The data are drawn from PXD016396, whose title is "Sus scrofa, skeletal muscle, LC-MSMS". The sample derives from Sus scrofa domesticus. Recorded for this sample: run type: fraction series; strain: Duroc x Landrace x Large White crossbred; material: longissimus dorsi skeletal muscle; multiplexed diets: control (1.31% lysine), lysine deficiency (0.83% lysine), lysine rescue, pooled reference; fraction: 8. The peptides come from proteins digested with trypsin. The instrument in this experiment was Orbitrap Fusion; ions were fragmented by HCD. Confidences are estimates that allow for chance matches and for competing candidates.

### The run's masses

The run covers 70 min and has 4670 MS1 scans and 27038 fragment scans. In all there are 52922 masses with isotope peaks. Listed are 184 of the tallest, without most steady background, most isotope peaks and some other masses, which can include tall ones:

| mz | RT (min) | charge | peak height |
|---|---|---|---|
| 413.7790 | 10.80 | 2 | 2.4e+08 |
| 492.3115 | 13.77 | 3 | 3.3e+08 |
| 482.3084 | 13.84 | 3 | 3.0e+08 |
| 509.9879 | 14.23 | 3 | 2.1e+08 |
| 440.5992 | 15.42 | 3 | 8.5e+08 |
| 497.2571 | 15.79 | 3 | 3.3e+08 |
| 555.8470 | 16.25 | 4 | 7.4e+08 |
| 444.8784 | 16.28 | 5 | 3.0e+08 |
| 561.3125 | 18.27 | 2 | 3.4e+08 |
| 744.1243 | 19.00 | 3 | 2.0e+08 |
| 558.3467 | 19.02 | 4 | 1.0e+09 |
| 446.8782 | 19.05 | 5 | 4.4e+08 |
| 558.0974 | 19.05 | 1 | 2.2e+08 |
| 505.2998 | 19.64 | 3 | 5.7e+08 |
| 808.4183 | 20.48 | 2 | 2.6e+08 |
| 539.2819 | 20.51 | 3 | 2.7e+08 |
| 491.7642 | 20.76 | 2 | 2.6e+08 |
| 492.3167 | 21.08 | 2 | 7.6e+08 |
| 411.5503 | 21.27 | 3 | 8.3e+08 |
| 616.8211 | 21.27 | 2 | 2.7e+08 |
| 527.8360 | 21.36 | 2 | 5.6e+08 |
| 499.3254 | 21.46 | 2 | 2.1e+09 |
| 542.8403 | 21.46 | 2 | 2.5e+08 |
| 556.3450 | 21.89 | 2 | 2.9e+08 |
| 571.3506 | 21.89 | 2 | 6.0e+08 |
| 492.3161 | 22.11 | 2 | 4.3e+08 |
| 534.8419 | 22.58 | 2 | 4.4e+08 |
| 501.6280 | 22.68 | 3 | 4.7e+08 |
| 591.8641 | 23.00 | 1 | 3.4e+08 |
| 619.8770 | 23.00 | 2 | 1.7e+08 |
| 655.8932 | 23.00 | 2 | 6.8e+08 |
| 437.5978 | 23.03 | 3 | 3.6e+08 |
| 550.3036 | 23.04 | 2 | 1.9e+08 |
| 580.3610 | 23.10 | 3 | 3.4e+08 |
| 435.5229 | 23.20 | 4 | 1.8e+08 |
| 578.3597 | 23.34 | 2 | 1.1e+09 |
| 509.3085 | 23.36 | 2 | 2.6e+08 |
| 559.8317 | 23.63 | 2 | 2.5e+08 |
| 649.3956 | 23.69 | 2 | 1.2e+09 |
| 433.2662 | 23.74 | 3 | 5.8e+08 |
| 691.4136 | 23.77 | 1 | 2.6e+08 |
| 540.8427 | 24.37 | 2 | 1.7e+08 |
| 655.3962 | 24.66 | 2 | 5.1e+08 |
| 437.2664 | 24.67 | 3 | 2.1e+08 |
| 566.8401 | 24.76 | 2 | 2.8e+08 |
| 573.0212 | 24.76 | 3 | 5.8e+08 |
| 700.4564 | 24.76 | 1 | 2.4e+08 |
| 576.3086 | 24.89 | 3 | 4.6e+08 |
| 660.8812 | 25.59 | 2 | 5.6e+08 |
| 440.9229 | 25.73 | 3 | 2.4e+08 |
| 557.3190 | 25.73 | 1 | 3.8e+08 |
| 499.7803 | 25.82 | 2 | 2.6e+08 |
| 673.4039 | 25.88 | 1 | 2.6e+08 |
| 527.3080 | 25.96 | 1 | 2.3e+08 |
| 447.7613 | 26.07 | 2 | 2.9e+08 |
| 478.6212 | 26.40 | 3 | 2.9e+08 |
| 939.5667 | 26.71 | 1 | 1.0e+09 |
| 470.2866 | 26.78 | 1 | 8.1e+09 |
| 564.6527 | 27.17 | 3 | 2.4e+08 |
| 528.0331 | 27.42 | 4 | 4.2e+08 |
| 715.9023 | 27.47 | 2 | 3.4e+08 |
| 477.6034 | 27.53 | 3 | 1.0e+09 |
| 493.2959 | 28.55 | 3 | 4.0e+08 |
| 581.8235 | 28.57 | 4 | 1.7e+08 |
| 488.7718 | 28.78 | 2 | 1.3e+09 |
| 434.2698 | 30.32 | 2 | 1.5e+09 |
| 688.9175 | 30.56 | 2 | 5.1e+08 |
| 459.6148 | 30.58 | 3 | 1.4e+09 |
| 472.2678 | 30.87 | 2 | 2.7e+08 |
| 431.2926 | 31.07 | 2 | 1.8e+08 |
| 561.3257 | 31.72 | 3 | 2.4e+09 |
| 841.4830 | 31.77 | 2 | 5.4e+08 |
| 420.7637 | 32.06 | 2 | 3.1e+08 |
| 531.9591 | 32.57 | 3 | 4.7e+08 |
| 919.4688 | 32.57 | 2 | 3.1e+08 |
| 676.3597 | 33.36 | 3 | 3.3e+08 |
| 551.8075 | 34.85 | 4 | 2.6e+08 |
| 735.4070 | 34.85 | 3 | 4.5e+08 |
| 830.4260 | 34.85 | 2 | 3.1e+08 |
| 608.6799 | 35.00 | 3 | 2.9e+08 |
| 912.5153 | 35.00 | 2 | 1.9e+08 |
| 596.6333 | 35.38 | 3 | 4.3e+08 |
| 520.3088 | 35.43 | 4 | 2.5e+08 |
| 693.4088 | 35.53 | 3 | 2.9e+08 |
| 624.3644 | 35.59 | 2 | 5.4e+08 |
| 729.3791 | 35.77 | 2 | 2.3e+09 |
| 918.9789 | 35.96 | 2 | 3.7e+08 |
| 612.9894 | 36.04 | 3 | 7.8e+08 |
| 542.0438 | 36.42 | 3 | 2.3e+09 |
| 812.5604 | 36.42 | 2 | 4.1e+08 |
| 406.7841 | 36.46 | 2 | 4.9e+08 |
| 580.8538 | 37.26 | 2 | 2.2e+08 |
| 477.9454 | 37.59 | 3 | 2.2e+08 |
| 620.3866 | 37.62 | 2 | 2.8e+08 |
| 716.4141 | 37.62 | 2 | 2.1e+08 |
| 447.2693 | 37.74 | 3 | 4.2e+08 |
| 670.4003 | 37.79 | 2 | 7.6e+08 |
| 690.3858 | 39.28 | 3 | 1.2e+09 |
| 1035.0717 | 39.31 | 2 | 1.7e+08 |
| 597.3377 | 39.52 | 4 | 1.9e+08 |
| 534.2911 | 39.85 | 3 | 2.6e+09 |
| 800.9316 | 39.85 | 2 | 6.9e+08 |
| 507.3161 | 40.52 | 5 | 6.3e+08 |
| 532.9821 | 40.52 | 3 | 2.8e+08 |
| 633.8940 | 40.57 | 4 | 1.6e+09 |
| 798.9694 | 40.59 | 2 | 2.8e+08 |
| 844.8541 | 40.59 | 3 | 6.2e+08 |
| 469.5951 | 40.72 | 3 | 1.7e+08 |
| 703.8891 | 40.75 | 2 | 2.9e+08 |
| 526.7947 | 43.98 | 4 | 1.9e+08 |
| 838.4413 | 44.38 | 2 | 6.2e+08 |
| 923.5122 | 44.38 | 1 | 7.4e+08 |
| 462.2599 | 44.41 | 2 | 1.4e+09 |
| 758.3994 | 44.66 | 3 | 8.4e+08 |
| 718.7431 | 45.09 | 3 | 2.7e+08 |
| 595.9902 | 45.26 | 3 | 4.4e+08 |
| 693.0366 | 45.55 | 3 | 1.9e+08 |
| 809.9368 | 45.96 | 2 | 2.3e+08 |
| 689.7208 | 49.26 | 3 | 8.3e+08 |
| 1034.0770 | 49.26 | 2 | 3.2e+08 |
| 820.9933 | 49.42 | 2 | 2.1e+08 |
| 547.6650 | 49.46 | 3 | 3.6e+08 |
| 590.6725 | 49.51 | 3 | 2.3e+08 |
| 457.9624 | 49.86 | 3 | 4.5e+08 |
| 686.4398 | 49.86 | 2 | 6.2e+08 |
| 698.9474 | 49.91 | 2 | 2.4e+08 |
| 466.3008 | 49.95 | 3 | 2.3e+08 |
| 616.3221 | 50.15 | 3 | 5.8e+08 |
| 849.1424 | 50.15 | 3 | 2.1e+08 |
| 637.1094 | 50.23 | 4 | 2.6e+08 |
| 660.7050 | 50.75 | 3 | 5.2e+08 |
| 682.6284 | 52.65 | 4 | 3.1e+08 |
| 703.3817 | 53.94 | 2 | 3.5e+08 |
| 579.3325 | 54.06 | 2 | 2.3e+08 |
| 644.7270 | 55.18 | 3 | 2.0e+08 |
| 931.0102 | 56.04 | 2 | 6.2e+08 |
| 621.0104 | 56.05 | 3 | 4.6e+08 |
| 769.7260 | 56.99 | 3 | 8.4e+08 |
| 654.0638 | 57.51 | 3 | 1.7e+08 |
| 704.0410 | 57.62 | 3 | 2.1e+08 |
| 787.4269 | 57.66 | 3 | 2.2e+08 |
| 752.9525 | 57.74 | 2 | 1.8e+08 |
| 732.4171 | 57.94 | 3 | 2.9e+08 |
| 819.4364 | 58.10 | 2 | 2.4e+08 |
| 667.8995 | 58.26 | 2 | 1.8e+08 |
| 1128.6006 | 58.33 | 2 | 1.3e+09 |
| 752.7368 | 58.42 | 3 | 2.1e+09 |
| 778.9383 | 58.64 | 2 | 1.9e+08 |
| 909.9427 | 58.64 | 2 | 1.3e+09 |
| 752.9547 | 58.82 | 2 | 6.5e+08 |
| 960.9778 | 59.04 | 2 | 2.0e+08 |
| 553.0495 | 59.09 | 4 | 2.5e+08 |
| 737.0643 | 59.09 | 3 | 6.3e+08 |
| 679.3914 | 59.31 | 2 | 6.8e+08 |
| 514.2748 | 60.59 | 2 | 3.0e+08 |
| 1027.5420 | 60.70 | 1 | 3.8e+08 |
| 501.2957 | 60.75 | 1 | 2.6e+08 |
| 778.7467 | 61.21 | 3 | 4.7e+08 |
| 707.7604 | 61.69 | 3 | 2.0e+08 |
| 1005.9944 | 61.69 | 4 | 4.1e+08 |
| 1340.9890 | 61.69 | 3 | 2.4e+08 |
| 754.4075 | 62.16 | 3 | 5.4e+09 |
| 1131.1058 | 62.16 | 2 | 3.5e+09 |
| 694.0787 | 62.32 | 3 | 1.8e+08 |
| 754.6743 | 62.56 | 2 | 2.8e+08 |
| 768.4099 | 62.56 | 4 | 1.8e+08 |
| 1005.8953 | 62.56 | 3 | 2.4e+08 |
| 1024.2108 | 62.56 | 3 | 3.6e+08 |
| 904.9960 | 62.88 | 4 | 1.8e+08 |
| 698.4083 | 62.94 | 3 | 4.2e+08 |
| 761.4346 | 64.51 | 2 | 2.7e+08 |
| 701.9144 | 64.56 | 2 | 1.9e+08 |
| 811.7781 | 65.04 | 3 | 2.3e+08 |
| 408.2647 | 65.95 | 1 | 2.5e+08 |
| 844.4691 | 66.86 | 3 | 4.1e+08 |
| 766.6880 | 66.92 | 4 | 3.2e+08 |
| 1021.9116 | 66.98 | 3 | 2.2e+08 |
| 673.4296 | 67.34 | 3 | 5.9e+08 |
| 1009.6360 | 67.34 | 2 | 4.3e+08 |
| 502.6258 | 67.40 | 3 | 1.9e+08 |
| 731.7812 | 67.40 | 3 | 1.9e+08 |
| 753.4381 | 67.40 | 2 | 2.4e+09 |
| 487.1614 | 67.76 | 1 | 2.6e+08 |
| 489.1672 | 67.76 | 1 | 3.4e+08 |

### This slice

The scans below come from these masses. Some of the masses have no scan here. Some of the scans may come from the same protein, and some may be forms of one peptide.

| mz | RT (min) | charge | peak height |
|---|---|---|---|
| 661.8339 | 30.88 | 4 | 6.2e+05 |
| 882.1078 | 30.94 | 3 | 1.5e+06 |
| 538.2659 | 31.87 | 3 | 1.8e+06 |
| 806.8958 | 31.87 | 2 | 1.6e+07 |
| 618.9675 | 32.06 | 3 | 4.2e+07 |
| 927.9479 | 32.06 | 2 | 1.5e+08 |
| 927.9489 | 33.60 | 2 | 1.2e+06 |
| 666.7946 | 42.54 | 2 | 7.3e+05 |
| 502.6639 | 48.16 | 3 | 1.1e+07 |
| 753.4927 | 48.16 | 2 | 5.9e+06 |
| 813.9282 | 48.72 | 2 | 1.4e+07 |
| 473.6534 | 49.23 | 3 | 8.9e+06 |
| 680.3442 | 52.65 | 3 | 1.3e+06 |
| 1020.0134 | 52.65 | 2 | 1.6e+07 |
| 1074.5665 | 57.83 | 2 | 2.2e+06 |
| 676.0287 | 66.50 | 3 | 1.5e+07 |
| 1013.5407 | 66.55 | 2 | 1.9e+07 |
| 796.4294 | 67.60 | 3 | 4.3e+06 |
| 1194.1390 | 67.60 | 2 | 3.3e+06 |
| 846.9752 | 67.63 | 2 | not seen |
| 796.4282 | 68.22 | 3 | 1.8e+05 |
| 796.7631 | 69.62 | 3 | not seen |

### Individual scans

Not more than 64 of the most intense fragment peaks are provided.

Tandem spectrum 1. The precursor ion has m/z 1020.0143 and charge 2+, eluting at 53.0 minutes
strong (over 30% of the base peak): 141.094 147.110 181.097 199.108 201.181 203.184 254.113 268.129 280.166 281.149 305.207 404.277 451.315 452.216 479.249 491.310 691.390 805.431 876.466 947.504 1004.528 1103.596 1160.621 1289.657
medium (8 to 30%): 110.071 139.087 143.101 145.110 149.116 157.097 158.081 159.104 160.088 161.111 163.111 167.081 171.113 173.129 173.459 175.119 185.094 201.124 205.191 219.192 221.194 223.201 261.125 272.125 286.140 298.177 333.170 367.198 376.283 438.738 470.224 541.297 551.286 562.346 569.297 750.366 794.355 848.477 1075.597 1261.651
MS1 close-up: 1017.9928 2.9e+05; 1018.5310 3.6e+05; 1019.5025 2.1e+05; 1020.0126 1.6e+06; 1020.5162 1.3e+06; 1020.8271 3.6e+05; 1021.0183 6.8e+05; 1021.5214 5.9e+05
Rank 1: (itraq8)-VSAENAAGVGEPSSPTVY
Certainty: almost certain
Assignments: 1004.53 = b8 | 404.28 = b1 | 181.10 = internal PT-H2O | 1289.66 = b11 | 876.47 = b6 | 947.50 = b7 | 1103.60 = b9 | 805.43 = b5 | 479.25 = y4 | 280.17 = internal PTV-H2O | 254.11 = internal PSS-H2O | 691.39 = b4 | 199.11 = internal PT | 281.15 = y2 | 268.13 = internal VGE-H2O | 1160.62 = b10 | 491.31 = b2 | 298.18 = internal PTV | 562.35 = b3 | 171.11 = internal PT-CO | 272.13 = internal PSS | 157.10 = internal GV | 1075.60 = a9 | 750.37 = y7 | 201.12 = internal TV | 848.48 = a6 | 470.22 = internal PSSPT | 173.13 = internal TV-CO | 286.14 = internal VGE | 376.28 = a1

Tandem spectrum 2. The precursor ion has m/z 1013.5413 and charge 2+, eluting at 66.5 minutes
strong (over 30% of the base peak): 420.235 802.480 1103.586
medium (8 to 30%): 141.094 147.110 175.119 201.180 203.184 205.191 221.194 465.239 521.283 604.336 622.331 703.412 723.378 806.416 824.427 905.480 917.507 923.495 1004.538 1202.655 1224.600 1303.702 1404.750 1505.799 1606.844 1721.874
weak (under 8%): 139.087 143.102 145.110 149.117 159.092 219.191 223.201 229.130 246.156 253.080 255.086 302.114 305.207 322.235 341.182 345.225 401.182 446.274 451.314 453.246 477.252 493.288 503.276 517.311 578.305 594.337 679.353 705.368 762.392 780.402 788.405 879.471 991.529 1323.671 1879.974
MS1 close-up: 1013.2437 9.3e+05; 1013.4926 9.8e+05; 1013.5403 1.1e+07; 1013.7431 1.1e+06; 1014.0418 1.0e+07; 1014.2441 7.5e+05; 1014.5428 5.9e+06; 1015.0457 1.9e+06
Rank 1: (itraq8)-DTTTTVWDVVSATVAR
Certainty: almost certain
Assignments: 420.24 = b1 | 802.48 = y8 | 1103.59 = y10 | 175.12 = y1 | 923.50 = b6 | 1606.84 = y15 | 1224.60 = b8 | 604.34 = y6 | 917.51 = y9 | 806.42 = b5-H2O | 905.48 = b6-H2O | 824.43 = b5 | 521.28 = b2 | 1303.70 = y12 | 1202.66 = y11 | 1404.75 = y13 | 622.33 = b3 | 703.41 = y7 | 1505.80 = y14 | 1004.54 = prec-H2O++ | 723.38 = b4 | 302.11 = internal WD | 705.37 = b4-H2O | 503.28 = b2-H2O | 517.31 = y5 | 401.18 = internal VWD | 229.13 = y2-NH3 | 493.29 = a2 | 246.16 = y2 | 446.27 = y4 | 1323.67 = b9 | 159.09 = W immonium | 594.34 = a3 | 345.23 = y3

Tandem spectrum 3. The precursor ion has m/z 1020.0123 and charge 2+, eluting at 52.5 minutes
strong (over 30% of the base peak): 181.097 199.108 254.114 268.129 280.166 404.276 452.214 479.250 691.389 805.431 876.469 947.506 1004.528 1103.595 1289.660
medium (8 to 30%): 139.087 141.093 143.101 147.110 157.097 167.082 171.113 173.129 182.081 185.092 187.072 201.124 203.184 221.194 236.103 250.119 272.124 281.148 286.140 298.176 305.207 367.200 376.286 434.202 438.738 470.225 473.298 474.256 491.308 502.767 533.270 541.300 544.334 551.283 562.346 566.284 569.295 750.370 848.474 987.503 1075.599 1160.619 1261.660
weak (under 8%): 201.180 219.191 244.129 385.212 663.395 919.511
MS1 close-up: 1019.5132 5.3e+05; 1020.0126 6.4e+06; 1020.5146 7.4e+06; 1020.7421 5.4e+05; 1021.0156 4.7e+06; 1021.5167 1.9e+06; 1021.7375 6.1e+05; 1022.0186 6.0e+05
The same precursor as scan 1 and at about the same time. The peaks in common include that scan's b7, b8, b9, b10, b11, y2, y4 and y7.
Rank 1: (itraq8)-VSAENAAGVGEPSSPTVY
Certainty: almost certain
Assignments: 1004.53 = b8 | 404.28 = b1 | 876.47 = b6 | 181.10 = internal PT-H2O | 947.51 = b7 | 1289.66 = b11 | 805.43 = b5 | 1103.60 = b9 | 479.25 = y4 | 280.17 = internal PTV-H2O | 254.11 = internal PSS-H2O | 691.39 = b4 | 199.11 = internal PT | 268.13 = internal VGE-H2O | 298.18 = internal PTV | 491.31 = b2 | 281.15 = y2 | 562.35 = b3 | 1160.62 = b10 | 272.12 = internal PSS | 569.30 = internal PSSPTV | 171.11 = internal PT-CO | 750.37 = y7 | 1075.60 = a9 | 167.08 = internal PS-H2O | 185.09 = internal PS | 848.47 = a6 | 201.12 = internal TV | 157.10 = internal GV | 1261.66 = a11 | 470.23 = internal PSSPT | 286.14 = internal VGE | 173.13 = internal TV-CO | 182.08 = y1 | 376.29 = a1 | 473.30 = b2-H2O | 544.33 = b3-H2O | 566.28 = y5 | 987.50 = b8-NH3 | 187.07 = internal GE | 919.51 = a7 | 663.40 = a4

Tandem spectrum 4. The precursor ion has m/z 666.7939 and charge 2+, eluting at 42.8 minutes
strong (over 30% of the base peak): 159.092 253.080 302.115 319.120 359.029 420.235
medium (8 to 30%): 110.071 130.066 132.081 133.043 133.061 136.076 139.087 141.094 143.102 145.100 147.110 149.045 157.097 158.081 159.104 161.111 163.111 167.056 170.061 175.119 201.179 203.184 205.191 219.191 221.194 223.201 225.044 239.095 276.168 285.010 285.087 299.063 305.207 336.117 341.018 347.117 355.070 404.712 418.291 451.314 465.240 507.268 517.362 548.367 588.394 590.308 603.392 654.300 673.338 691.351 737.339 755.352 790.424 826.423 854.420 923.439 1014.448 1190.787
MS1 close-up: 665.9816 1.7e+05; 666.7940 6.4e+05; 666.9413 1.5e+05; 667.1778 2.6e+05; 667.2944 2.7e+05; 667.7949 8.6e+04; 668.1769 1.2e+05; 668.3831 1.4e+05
Rank 1: (itraq8)-DSM(ox)TVC(cam)WN
Certainty: almost certain
Assignments: 159.09 = W immonium | 420.24 = b1 | 302.12 = y2-NH3 | 755.35 = b4 | 737.34 = b4-H2O | 654.30 = b3 | 854.42 = b5 | 691.35 = b4-CH4SO | 133.06 = y1 | 507.27 = b2 | 133.04 = C(cam) immonium | 790.42 = b5-CH4SO | 826.42 = a5 | 590.31 = b3-CH4SO | 1014.45 = b6

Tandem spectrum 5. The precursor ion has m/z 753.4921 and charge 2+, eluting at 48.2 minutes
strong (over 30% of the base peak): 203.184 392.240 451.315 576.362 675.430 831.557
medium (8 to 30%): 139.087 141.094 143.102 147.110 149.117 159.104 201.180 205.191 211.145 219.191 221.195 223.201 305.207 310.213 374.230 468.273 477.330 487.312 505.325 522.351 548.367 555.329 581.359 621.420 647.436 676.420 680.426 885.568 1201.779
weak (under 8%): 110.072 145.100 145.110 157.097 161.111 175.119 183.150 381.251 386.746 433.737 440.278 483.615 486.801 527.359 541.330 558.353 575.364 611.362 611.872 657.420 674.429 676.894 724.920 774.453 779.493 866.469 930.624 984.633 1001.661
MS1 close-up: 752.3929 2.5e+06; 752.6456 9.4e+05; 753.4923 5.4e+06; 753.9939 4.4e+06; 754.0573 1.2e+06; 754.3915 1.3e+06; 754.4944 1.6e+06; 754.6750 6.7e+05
Rank 1: (itraq8)-SLAVPIVAK(itraq8)
Certainty: almost certain
Assignments: 576.36 = b3 | 675.43 = b4 | 831.56 = y5 | 451.32 = y1 | 392.24 = b1 | 505.33 = b2 | 522.35 = y2 | 621.42 = y3 | 548.37 = a3 | 487.31 = b2-H2O | 647.44 = a4 | 477.33 = a2 | 885.57 = b6 | 310.21 = internal VPI | 211.15 = internal PI | 183.15 = internal PI-CO | 930.62 = y6 | 558.35 = b3-H2O | 1001.66 = y7 | 984.63 = b7 | 657.42 = b4-H2O

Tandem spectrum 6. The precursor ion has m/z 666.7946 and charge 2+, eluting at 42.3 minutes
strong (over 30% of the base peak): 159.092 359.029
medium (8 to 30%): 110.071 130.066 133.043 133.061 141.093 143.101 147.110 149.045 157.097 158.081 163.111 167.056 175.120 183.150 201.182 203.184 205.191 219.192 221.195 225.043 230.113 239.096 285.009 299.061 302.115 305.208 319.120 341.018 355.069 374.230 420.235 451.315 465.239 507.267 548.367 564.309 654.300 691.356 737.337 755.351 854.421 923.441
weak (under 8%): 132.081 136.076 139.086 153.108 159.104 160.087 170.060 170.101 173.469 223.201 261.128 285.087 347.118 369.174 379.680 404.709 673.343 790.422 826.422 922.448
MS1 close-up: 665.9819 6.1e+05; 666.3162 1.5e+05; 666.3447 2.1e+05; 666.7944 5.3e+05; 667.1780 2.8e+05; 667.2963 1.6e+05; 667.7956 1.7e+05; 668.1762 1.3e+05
The same precursor as scan 4 and at about the same time. Shared peaks include scan 4's b1, b2, b3, b4, b5 and y1.
Rank 1: (itraq8)-DSM(ox)TVC(cam)WN
Certainty: almost certain
Assignments: 159.09 = W immonium | 420.24 = b1 | 302.12 = y2-NH3 | 755.35 = b4 | 133.04 = C(cam) immonium | 854.42 = b5 | 737.34 = b4-H2O | 305.21 = intact tag | 654.30 = b3 | 133.06 = y1 | 507.27 = b2 | 691.36 = b4-CH4SO | 790.42 = b5-CH4SO | 826.42 = a5

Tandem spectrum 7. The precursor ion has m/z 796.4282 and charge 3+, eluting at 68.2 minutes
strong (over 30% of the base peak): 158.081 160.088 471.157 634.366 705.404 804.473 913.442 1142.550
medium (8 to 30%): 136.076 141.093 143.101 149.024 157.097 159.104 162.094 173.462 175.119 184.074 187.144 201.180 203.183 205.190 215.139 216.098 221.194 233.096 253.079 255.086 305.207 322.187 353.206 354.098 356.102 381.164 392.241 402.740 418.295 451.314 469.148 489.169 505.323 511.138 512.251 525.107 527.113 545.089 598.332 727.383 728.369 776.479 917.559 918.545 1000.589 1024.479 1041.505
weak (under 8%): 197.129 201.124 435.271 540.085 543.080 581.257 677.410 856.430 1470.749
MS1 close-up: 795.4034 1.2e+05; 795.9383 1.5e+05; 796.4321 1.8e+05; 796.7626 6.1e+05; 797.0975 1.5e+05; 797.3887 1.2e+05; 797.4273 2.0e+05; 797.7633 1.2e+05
Rank 1: (itraq8)-SLEAVITNLTQGEEYLFR
Certainty: almost certain
Assignments: 705.40 = b4 | 804.47 = b5 | 634.37 = b3 | 913.44 = y7 | 1142.55 = y9 | 175.12 = y1 | 1041.51 = y8 | 917.56 = b6 | 1024.48 = y8-NH3 | 727.38 = y5 | 598.33 = y4 | 136.08 = Y immonium | 215.14 = internal IT | 505.32 = b2 | 776.48 = a5 | 216.10 = internal TN | 322.19 = y2 | 392.24 = b1 | 512.25 = y8-H2O++ | 187.14 = internal IT-CO | 1000.59 = b7-H2O | 435.27 = y3 | 677.41 = a4 | 197.13 = internal IT-H2O | 856.43 = y6 | 1470.75 = y12

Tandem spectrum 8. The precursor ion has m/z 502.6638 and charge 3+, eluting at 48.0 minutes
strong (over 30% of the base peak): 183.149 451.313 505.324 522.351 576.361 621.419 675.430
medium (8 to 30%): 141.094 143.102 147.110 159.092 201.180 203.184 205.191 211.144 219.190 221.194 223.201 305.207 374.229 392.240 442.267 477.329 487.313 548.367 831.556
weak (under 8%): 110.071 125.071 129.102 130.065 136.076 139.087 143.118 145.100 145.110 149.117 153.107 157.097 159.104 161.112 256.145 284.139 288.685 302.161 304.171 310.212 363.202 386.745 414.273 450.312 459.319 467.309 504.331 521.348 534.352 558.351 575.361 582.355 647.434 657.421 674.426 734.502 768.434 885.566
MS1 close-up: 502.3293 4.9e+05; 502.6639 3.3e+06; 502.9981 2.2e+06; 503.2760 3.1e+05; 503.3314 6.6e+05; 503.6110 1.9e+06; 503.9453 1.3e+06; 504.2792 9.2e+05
Same neutral mass as scan 5, at another charge and at about the same time. Shared peaks include that scan's b2, b3, b4, b6, y1, y2, y3 and y5.
Rank 1: (itraq8)-SLAVPIVAK(itraq8)
Certainty: almost certain
Assignments: 576.36 = b3 | 183.15 = internal PI-CO | 675.43 = b4 | 451.31 = y1 | 522.35 = y2 | 505.32 = b2 | 621.42 = y3 | 211.14 = internal PI | 392.24 = b1 | 548.37 = a3 | 487.31 = b2-H2O | 305.21 = intact tag | 477.33 = a2 | 831.56 = y5 | 647.43 = a4 | 310.21 = internal VPI | 734.50 = y4 | 558.35 = b3-H2O | 885.57 = b6 | 657.42 = b4-H2O

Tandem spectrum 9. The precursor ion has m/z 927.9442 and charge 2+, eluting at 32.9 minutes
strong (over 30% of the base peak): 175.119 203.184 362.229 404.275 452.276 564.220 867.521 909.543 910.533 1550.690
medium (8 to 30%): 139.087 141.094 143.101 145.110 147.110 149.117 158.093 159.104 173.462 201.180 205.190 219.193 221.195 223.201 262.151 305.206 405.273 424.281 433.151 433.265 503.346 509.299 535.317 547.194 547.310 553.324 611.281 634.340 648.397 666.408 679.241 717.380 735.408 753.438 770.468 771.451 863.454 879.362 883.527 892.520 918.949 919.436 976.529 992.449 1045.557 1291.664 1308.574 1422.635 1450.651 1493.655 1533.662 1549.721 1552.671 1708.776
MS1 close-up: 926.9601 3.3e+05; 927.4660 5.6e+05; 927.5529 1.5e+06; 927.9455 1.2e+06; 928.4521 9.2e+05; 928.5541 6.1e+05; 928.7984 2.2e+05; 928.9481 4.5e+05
Rank 1: (itraq8)-GANSTQLSIDNC(cam)DR
Certainty: almost certain
Assignments: 564.22 = y4 | 175.12 = y1 | 362.23 = b1 | 879.36 = y7 | 547.31 = b3 | 405.27 = a2 | 433.27 = b2 | 863.45 = b6 | 992.45 = y8 | 919.44 = prec-NH3++ | 679.24 = y5 | 547.19 = y4-NH3 | 1422.64 = y12 | 976.53 = b7 | 634.34 = b4 | 918.95 = prec-H2O++ | 735.41 = b5 | 1308.57 = y11 | 1291.66 = b10 | 717.38 = b5-H2O | 611.28 = y10++ | 158.09 = y1-NH3 | 433.15 = y3-NH3 | 1493.66 = y13 | 1045.56 = b8-H2O

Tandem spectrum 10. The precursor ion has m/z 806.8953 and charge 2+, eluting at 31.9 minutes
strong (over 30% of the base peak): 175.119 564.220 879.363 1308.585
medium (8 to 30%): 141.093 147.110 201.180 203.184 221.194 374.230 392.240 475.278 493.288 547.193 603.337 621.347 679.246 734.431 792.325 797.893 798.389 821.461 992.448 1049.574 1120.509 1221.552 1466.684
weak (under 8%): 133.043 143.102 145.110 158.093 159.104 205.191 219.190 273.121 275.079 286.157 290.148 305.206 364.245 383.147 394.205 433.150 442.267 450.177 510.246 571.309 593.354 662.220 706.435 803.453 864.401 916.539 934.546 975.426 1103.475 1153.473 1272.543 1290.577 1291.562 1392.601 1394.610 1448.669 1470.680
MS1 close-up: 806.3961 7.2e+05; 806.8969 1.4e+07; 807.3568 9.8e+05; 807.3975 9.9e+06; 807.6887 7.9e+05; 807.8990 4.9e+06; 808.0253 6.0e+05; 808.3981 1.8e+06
Relative to scan 9, the neutral mass is about 242.10 Da lighter. The peaks in common include scan 9's y1, y4, y5, y7 and y8. Moved by the same mass: scan 9's b4 to 392.24 (b1 here), b6 to 621.35 (b3 here), b7 to 734.43 (b4 here), b10 to 1049.57 (b7 here).
Rank 1: (itraq8)-STQLSIDNC(cam)DR
Certainty: almost certain
Assignments: 564.22 = y4 | 175.12 = y1 | 879.36 = y7 | 392.24 = b1 | 621.35 = b3 | 1221.55 = y10 | 992.45 = y8 | 734.43 = b4 | 679.25 = y5 | 547.19 = y4-NH3 | 1049.57 = b7 | 798.39 = prec-NH3++ | 821.46 = b5 | 1120.51 = y9 | 493.29 = b2 | 792.33 = y6 | 797.89 = prec-H2O++ | 475.28 = b2-H2O | 603.34 = b3-H2O | 803.45 = b5-H2O | 433.15 = y3-NH3 | 1103.48 = y9-NH3 | 662.22 = y5-NH3 | 706.44 = a4 | 158.09 = y1-NH3 | 593.35 = a3 | 450.18 = y3 | 442.27 = internal QLSI | 364.25 = a1 | 133.04 = C(cam) immonium | 290.15 = y2 | 273.12 = y2-NH3 | 916.54 = b6-H2O | 975.43 = y8-NH3 | 934.55 = b6 | 275.08 = internal NC(cam)

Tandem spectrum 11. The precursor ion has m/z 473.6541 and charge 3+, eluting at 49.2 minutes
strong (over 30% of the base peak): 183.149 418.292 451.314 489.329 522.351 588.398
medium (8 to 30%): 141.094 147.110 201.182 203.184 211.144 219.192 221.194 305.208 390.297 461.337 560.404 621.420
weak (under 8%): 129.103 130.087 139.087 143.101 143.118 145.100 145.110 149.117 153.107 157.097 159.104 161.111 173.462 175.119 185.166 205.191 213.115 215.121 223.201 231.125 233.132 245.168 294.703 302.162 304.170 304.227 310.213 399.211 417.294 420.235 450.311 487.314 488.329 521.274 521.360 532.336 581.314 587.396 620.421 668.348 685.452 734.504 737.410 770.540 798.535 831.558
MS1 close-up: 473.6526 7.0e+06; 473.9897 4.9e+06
Against scan 8, this peptide measures about 87.03 Da lighter. The peaks in common include that scan's y1, y2, y3, y4 and y5. Moved by the same mass: scan 8's b2 to 418.29 (b1 here), b3 to 489.33 (b2 here), b4 to 588.40 (b3 here), b6 to 798.54 (b5 here).
Rank 1: (itraq8)-LAVPIVAK(itraq8)
Certainty: almost certain
Assignments: 489.33 = b2 | 588.40 = b3 | 418.29 = b1 | 183.15 = internal PI-CO | 522.35 = y2 | 451.31 = y1 | 621.42 = y3 | 211.14 = internal PI | 560.40 = a3 | 461.34 = a2 | 390.30 = a1 | 798.54 = b5 | 734.50 = y4 | 310.21 = internal VPI | 831.56 = y5 | 685.45 = b4 | 770.54 = a5

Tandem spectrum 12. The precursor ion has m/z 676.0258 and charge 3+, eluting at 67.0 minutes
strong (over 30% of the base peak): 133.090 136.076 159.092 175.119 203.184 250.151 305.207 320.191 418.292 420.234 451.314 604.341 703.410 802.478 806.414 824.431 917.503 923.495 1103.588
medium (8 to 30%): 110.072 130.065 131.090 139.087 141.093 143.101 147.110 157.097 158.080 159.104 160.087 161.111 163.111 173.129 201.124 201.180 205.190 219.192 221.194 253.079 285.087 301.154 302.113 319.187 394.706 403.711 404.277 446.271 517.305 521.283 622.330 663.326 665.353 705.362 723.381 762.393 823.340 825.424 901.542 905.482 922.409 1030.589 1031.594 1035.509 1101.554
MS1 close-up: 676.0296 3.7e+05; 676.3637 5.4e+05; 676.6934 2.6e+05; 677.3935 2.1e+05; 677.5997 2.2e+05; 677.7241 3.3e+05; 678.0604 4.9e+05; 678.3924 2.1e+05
Same neutral mass as scan 2, in a different charge state. Shared peaks include that scan's y1, y4, y5, y6, y7, y8, y9 and y10.
Rank 1: (itraq8)-DTTTTVWDVVSATVAR
Certainty: almost certain
Assignments: 159.09 = W immonium | 604.34 = y6 | 806.41 = b5-H2O | 175.12 = y1 | 703.41 = y7 | 420.23 = b1 | 250.15 = y5-H2O++ | 917.50 = y9 | 802.48 = y8 | 1103.59 = y10 | 923.50 = b6 | 824.43 = b5 | 302.11 = internal WD | 517.31 = y5 | 173.13 = internal TV-CO | 905.48 = b6-H2O | 521.28 = b2 | 705.36 = b4-H2O | 446.27 = y4 | 622.33 = b3 | 201.12 = internal TV | 723.38 = b4

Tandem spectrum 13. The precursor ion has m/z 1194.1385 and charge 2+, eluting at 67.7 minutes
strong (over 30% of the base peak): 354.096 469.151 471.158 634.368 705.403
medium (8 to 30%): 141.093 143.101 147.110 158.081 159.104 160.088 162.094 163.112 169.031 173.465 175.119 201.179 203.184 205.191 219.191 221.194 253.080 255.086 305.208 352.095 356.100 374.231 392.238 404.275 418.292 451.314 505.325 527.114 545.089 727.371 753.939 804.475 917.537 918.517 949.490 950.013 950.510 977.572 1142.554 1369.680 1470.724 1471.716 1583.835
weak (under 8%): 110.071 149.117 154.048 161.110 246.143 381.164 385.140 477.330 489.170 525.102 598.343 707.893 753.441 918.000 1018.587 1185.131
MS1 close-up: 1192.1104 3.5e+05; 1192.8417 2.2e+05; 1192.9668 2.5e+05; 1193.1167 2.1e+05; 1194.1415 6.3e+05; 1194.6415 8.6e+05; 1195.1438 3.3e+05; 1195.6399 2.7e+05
The same neutral mass as scan 7, at another charge. The peaks in common include scan 7's b3, b4, b5, y1, y4, y5, y9 and y12.
Rank 1: (itraq8)-SLEAVITNLTQGEEYLFR
Certainty: almost certain
Assignments: 705.40 = b4 | 634.37 = b3 | 804.48 = b5 | 392.24 = b1 | 1583.84 = y13 | 175.12 = y1 | 505.33 = b2 | 1471.72 = y12 isotope | 1470.72 = y12 | 1369.68 = y11 | 1142.55 = y9 | 727.37 = y5 | 477.33 = a2 | 598.34 = y4 | 1185.13 = prec-H2O++

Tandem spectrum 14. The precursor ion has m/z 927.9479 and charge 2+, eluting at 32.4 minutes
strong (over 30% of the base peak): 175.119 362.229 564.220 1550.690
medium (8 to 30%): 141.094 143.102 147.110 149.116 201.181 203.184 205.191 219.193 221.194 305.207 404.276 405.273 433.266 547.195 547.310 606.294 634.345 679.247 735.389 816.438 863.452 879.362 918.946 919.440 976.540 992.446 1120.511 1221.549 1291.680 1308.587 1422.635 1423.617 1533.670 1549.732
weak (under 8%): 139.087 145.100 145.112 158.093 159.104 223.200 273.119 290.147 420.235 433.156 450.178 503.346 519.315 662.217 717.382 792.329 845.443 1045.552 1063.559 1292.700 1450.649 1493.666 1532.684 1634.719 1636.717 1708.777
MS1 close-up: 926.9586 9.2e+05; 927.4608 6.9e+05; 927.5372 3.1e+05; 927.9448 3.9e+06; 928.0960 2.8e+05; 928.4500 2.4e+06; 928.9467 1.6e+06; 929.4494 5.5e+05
The same precursor as scan 9 and at about the same time. The peaks in common include that scan's y1, y4, y5, y7, y8, y11, y12 and y13.
Rank 1: (itraq8)-GANSTQLSIDNC(cam)DR
Certainty: almost certain
Assignments: 564.22 = y4 | 175.12 = y1 | 362.23 = b1 | 879.36 = y7 | 547.31 = b3 | 405.27 = a2 | 863.45 = b6 | 433.27 = b2 | 919.44 = prec-NH3++ | 992.45 = y8 | 679.25 = y5 | 1422.64 = y12 | 634.35 = b4 | 547.20 = y4-NH3 | 1308.59 = y11 | 976.54 = b7 | 1291.68 = b10 | 1221.55 = y10 | 918.95 = prec-H2O++ | 735.39 = b5 | 1120.51 = y9 | 1045.55 = b8-H2O | 792.33 = y6 | 1063.56 = b8 | 1493.67 = y13 | 450.18 = y3 | 158.09 = y1-NH3 | 433.16 = y3-NH3 | 717.38 = b5-H2O | 845.44 = b6-H2O | 662.22 = y5-NH3 | 290.15 = y2 | 519.32 = a3 | 273.12 = y2-NH3

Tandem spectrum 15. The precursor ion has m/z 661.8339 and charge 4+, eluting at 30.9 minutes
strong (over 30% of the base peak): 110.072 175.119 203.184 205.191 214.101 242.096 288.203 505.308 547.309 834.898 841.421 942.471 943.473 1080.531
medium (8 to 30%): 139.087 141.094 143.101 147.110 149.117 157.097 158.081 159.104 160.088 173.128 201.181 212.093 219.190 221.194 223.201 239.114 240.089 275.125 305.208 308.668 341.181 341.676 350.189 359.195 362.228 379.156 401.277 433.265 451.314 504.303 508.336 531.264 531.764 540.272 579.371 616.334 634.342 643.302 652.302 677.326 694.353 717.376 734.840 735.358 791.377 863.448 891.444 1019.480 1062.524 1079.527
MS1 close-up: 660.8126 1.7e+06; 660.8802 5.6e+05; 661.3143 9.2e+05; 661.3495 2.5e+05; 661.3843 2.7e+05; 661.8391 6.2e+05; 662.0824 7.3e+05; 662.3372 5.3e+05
Relative to scan 14, this peptide measures about 789.43 Da heavier. Recurring here: that scan's b1, b2, b3, b4 and b6.
Rank 1: (itraq8)-GANSTQLSIDNC(cam)DRNDAGK(itraq8)
Certainty: almost certain
Assignments: 547.31 = b3 | 834.90 = y12++ | 863.45 = b6 | 433.27 = b2 | 451.31 = y1 | 734.84 = y10++ | 531.76 = y7-NH3++ | 305.21 = intact tag | 634.34 = b4 | 677.33 = y9++ | 362.23 = b1 | 717.38 = b5-H2O | 616.33 = b4-H2O | 508.34 = y2 | 891.44 = y13++ | 791.38 = y11++ | 579.37 = y3 | 1062.52 = y7-NH3

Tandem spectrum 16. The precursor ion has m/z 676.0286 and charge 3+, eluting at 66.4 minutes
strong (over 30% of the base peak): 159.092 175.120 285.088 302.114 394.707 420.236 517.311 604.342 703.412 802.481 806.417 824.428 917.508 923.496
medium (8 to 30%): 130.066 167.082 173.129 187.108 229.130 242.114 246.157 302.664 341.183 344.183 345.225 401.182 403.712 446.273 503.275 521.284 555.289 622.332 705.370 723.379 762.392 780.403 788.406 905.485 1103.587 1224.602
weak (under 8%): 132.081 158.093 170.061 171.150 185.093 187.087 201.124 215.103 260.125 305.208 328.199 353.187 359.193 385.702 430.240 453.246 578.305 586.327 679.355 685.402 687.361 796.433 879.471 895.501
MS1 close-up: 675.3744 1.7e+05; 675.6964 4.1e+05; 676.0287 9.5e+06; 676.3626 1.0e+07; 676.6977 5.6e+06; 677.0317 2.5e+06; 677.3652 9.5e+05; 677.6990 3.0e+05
Same neutral mass as scan 2, at another charge and at about the same time. The peaks in common include scan 2's y3, y4, y5, y6, y7, y8, y9 and y10.
Rank 1: (itraq8)-DTTTTVWDVVSATVAR
Certainty: almost certain
Assignments: 604.34 = y6 | 159.09 = W immonium | 703.41 = y7 | 806.42 = b5-H2O | 917.51 = y9 | 824.43 = b5 | 802.48 = y8 | 302.11 = internal WD | 175.12 = y1 | 923.50 = b6 | 517.31 = y5 | 1103.59 = y10 | 905.49 = b6-H2O | 622.33 = b3 | 705.37 = b4-H2O | 521.28 = b2 | 446.27 = y4 | 1224.60 = b8 | 723.38 = b4 | 401.18 = internal VWD | 229.13 = y2-NH3 | 187.11 = internal VS | 503.28 = b2-H2O | 173.13 = internal TV-CO | 246.16 = y2 | 242.11 = internal SAT-H2O | 345.23 = y3 | 260.13 = internal SAT | 359.19 = internal VSAT | 895.50 = a6 | 158.09 = y1-NH3 | 586.33 = y6-H2O | 215.10 = internal DV | 201.12 = internal TV | 796.43 = a5 | 328.20 = y3-NH3 | 685.40 = y7-H2O

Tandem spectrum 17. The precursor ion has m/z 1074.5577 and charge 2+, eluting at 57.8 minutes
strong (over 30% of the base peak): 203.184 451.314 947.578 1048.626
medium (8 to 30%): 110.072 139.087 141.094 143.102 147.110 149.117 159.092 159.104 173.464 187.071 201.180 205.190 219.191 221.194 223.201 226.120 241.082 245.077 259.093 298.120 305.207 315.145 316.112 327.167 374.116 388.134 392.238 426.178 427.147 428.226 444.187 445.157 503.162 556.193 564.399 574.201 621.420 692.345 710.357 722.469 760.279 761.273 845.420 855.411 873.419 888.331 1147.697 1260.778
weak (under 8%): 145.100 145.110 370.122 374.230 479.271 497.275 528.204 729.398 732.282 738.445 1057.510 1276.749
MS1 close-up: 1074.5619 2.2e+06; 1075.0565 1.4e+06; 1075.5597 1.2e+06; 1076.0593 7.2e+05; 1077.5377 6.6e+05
Rank 1: ADEEEWQIVTPQTGLK(itraq8)
Certainty: almost certain
Assignments: 947.58 = y6 | 451.31 = y1 | 1048.63 = y7 | 315.15 = internal WQ | 722.47 = y4 | 1147.70 = y8 | 259.09 = internal EE | 621.42 = y3 | 159.09 = W immonium | 574.20 = b5 | 445.16 = b4 | 760.28 = b6 | 564.40 = y2 | 241.08 = internal EE-H2O | 316.11 = b3 | 388.13 = internal EEE | 427.15 = b4-H2O | 245.08 = internal DE | 888.33 = b7 | 187.07 = b2 | 374.12 = internal DEE | 503.16 = internal DEEE | 426.18 = internal EWQ-H2O | 1260.78 = y9 | 556.19 = b5-H2O | 444.19 = internal EWQ | 428.23 = internal WQI | 327.17 = internal TPQ | 370.12 = internal EEE-H2O | 732.28 = a6

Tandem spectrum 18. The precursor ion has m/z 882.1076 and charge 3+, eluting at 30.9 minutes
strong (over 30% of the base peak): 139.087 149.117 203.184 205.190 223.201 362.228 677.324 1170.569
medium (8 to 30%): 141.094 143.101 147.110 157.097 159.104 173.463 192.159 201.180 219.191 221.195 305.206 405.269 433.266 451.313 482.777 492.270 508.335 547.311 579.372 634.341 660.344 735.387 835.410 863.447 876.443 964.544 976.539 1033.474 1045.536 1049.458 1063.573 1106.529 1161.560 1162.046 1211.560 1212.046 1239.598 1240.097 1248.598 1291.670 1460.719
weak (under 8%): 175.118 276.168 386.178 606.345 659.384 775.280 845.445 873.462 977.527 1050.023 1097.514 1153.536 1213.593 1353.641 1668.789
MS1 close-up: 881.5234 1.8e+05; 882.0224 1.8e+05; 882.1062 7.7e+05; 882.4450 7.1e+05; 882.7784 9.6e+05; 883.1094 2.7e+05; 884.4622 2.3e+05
The same neutral mass as scan 15, at another charge and at about the same time. The peaks in common include that scan's b2, b3, b4, b6, y1, y2, y3 and y9++.
Rank 1: (itraq8)-GANSTQLSIDNC(cam)DRNDAGK(itraq8)
Certainty: almost certain
Assignments: 362.23 = b1 | 677.32 = y9++ | 579.37 = y3 | 863.45 = b6 | 547.31 = b3 | 433.27 = b2 | 1291.67 = b10 | 1033.47 = b16++ | 482.78 = y6++ | 405.27 = a2 | 451.31 = y1 | 976.54 = b7 | 634.34 = b4 | 1239.60 = y8 | 735.39 = b5 | 508.34 = y2 | 876.44 = prec-NH3+++ | 1045.54 = b8-H2O | 1063.57 = b8 | 1106.53 = y17++ | 964.54 = y6 | 1353.64 = y9 | 606.35 = a4 | 845.45 = b6-H2O | 1097.51 = b18++ | 386.18 = internal DRN | 1668.79 = y12

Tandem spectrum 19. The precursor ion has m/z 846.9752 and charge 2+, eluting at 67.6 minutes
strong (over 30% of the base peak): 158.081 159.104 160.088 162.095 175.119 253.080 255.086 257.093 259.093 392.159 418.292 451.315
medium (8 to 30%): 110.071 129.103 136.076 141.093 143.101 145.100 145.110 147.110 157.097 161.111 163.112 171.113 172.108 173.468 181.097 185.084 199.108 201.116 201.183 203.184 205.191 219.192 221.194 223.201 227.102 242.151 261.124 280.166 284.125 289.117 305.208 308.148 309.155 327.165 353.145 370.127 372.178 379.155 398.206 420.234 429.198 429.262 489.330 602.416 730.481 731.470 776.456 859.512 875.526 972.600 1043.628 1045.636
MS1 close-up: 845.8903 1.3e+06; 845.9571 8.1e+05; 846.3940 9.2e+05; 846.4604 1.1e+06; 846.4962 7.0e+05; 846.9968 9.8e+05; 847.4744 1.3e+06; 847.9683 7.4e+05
Rank 1: (itraq8)-LAWTVVASEVVTN
Certainty: less likely
Assignments: 418.29 = b1 | 489.33 = b2 | 875.53 = b5 | 1045.64 = b7 | 776.46 = b4

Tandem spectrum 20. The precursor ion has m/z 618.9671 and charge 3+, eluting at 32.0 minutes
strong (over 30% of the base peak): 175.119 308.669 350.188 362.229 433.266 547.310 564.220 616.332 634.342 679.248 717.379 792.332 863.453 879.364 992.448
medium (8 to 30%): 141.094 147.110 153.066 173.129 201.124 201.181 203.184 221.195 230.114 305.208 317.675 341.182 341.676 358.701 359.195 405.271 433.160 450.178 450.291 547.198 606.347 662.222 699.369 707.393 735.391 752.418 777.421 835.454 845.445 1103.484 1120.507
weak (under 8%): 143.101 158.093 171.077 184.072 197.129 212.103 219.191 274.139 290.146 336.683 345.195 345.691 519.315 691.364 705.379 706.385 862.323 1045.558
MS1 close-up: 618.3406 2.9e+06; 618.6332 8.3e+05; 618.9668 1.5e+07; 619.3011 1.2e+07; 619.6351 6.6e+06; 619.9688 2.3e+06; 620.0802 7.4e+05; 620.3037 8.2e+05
Same neutral mass as scan 14, in a different charge state and at about the same time. The peaks in common include scan 14's y2, y3, y4, y5, y6, y7, y8 and y9.
Rank 1: (itraq8)-GANSTQLSIDNC(cam)DR
Certainty: almost certain
Assignments: 879.36 = y7 | 564.22 = y4 | 547.31 = b3 | 679.25 = y5 | 175.12 = y1 | 863.45 = b6 | 992.45 = y8 | 792.33 = y6 | 634.34 = b4 | 717.38 = b5-H2O | 616.33 = b4-H2O | 173.13 = internal LS-CO | 735.39 = b5 | 547.20 = y4-NH3 | 201.12 = internal LS | 845.45 = b6-H2O | 1103.48 = y9-NH3 | 450.18 = y3 | 662.22 = y5-NH3 | 1120.51 = y9 | 230.11 = internal TQ | 835.45 = a6 | 290.15 = y2 | 158.09 = y1-NH3 | 1045.56 = b8-H2O | 212.10 = internal TQ-H2O | 519.32 = a3

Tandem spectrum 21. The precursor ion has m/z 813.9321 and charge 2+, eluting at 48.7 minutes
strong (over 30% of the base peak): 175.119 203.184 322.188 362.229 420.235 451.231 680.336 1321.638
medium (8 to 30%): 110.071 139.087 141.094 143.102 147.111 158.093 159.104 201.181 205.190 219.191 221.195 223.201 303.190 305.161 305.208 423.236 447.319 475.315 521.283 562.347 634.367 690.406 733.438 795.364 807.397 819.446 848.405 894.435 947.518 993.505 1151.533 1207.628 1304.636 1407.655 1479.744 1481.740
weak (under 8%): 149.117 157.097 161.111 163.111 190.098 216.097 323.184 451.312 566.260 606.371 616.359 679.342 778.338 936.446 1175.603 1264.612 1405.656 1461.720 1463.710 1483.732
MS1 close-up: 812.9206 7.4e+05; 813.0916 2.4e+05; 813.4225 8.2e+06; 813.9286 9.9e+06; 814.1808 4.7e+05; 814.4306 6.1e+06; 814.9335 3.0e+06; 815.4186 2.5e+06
Rank 1: (itraq8)-DTIVVN(deam)AGETFR
Certainty: almost certain
Assignments: 680.34 = y6 | 175.12 = y1 | 322.19 = y2 | 420.24 = b1 | 795.36 = y7 | 947.52 = b6 | 634.37 = b3 | 521.28 = b2 | 733.44 = b4 | 1207.63 = y11 | 158.09 = y1-NH3 | 305.16 = y2-NH3 | 894.44 = y8 | 993.51 = y9 | 423.24 = y3 | 606.37 = a3 | 778.34 = y7-NH3 | 616.36 = b3-H2O

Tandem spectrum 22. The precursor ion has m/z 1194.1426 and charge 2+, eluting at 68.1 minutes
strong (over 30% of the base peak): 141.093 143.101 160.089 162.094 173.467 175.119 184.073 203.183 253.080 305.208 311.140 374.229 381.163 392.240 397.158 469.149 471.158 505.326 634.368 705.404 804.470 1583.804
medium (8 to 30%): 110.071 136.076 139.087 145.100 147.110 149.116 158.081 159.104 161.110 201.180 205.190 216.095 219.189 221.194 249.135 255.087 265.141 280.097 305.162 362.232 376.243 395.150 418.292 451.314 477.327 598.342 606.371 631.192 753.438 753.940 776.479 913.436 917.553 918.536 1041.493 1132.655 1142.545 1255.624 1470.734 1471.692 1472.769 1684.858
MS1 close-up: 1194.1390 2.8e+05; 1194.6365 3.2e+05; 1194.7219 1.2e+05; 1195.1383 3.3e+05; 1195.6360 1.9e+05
The same neutral mass as scan 7, at another charge and at about the same time. Recurring here: that scan's b5, b6, y1, y4, y7, y8, y9 and y12.
Rank 1: (itraq8)-SLEAVITNLTQGEEYLFR
Certainty: almost certain
Assignments: 705.40 = b4 | 804.47 = b5 | 634.37 = b3 | 392.24 = b1 | 175.12 = y1 | 505.33 = b2 | 1583.80 = y13 | 917.55 = b6 | 1470.73 = y12 | 598.34 = y4 | 776.48 = a5 | 1142.55 = y9 | 913.44 = y7 | 136.08 = Y immonium | 1132.66 = b8 | 477.33 = a2 | 1255.62 = y10 | 1041.49 = y8 | 606.37 = a3 | 305.16 = y2-NH3

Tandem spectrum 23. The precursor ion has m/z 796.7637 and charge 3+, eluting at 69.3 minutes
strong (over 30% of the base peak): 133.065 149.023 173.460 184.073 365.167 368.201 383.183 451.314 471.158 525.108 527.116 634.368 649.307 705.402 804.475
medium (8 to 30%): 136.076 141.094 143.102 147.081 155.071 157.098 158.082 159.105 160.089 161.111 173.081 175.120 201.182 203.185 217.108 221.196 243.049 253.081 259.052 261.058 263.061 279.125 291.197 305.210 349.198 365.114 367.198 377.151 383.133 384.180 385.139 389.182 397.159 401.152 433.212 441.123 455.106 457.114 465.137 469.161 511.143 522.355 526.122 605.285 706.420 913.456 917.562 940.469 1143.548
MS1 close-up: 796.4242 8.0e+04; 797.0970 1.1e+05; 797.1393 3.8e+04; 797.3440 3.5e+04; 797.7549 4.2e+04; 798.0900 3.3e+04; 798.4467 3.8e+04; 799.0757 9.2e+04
Rank 1: (itraq8)-SLEAVITNLTQGEEYLFR isolated at M+1
Certainty: about even
Assignments: 705.40 = b4 | 804.48 = b5 | 634.37 = b3 | 175.12 = y1 | 305.21 = intact tag | 913.46 = y7 | 136.08 = Y immonium | 917.56 = b6

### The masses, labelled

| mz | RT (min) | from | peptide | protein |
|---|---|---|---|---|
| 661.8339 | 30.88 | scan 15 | (itraq8)-GANSTQLSIDNC(cam)DRNDAGK(itraq8) | Titin (A0A480SN35) |
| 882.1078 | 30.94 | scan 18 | (itraq8)-GANSTQLSIDNC(cam)DRNDAGK(itraq8) | Titin (A0A480SN35) |
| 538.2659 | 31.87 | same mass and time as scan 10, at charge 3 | (itraq8)-STQLSIDNC(cam)DR | Titin (A0A480SN35) |
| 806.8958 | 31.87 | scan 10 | (itraq8)-STQLSIDNC(cam)DR | Titin (A0A480SN35) |
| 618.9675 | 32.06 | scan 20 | (itraq8)-GANSTQLSIDNC(cam)DR | Titin (A0A480SN35) |
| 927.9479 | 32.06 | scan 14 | (itraq8)-GANSTQLSIDNC(cam)DR | Titin (A0A480SN35) |
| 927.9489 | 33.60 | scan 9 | (itraq8)-GANSTQLSIDNC(cam)DR | Titin (A0A480SN35) |
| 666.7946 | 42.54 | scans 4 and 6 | (itraq8)-DSM(ox)TVC(cam)WN | Titin (A0A480SN35) |
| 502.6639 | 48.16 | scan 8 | (itraq8)-SLAVPIVAK(itraq8) | Titin (A0A480SN35) |
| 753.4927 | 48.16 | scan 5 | (itraq8)-SLAVPIVAK(itraq8) | Titin (A0A480SN35) |
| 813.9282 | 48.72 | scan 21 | (itraq8)-DTIVVN(deam)AGETFR | Titin (A0A480SN35) |
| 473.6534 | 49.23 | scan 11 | (itraq8)-LAVPIVAK(itraq8) | Titin (A0A480SN35) |
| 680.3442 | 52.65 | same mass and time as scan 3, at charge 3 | (itraq8)-VSAENAAGVGEPSSPTVY | Titin (A0A480SN35) |
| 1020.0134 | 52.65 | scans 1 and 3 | (itraq8)-VSAENAAGVGEPSSPTVY | Titin (A0A480SN35) |
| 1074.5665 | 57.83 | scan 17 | ADEEEWQIVTPQTGLK(itraq8) | Titin (A0A480SN35) |
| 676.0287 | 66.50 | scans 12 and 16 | (itraq8)-DTTTTVWDVVSATVAR | Titin (A0A480SN35) |
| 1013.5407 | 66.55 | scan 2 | (itraq8)-DTTTTVWDVVSATVAR | Titin (A0A480SN35) |
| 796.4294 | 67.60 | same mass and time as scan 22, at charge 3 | (itraq8)-SLEAVITNLTQGEEYLFR | Titin (A0A480SN35) |
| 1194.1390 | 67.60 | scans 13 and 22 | (itraq8)-SLEAVITNLTQGEEYLFR | Titin (A0A480SN35) |
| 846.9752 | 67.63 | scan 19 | (itraq8)-LAWTVVASEVVTN (only a guess) | Titin (A0A480SN35), if the peptide is right |
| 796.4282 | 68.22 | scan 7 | (itraq8)-SLEAVITNLTQGEEYLFR | Titin (A0A480SN35) |
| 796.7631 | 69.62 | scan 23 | (itraq8)-SLEAVITNLTQGEEYLFR isolated at M+1 (only a guess) | Titin (A0A480SN35), if the peptide is right |

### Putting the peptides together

- Scans 1, 2, 3, 4, 5, 6, 7, 8, 9, 10, 11, 12, 13, 14, 15, 16, 17, 18, 20, 21 and 22: 11 peptides of Titin (A0A480SN35). These scans cover residues 17960-17977, 17991-17999, 18139-18154, 18408-18419, 18608-18615, 18668-18685, 18736-18751 and 18849-18867 of its 28113 residues. Scans 19 and 23 may belong here too.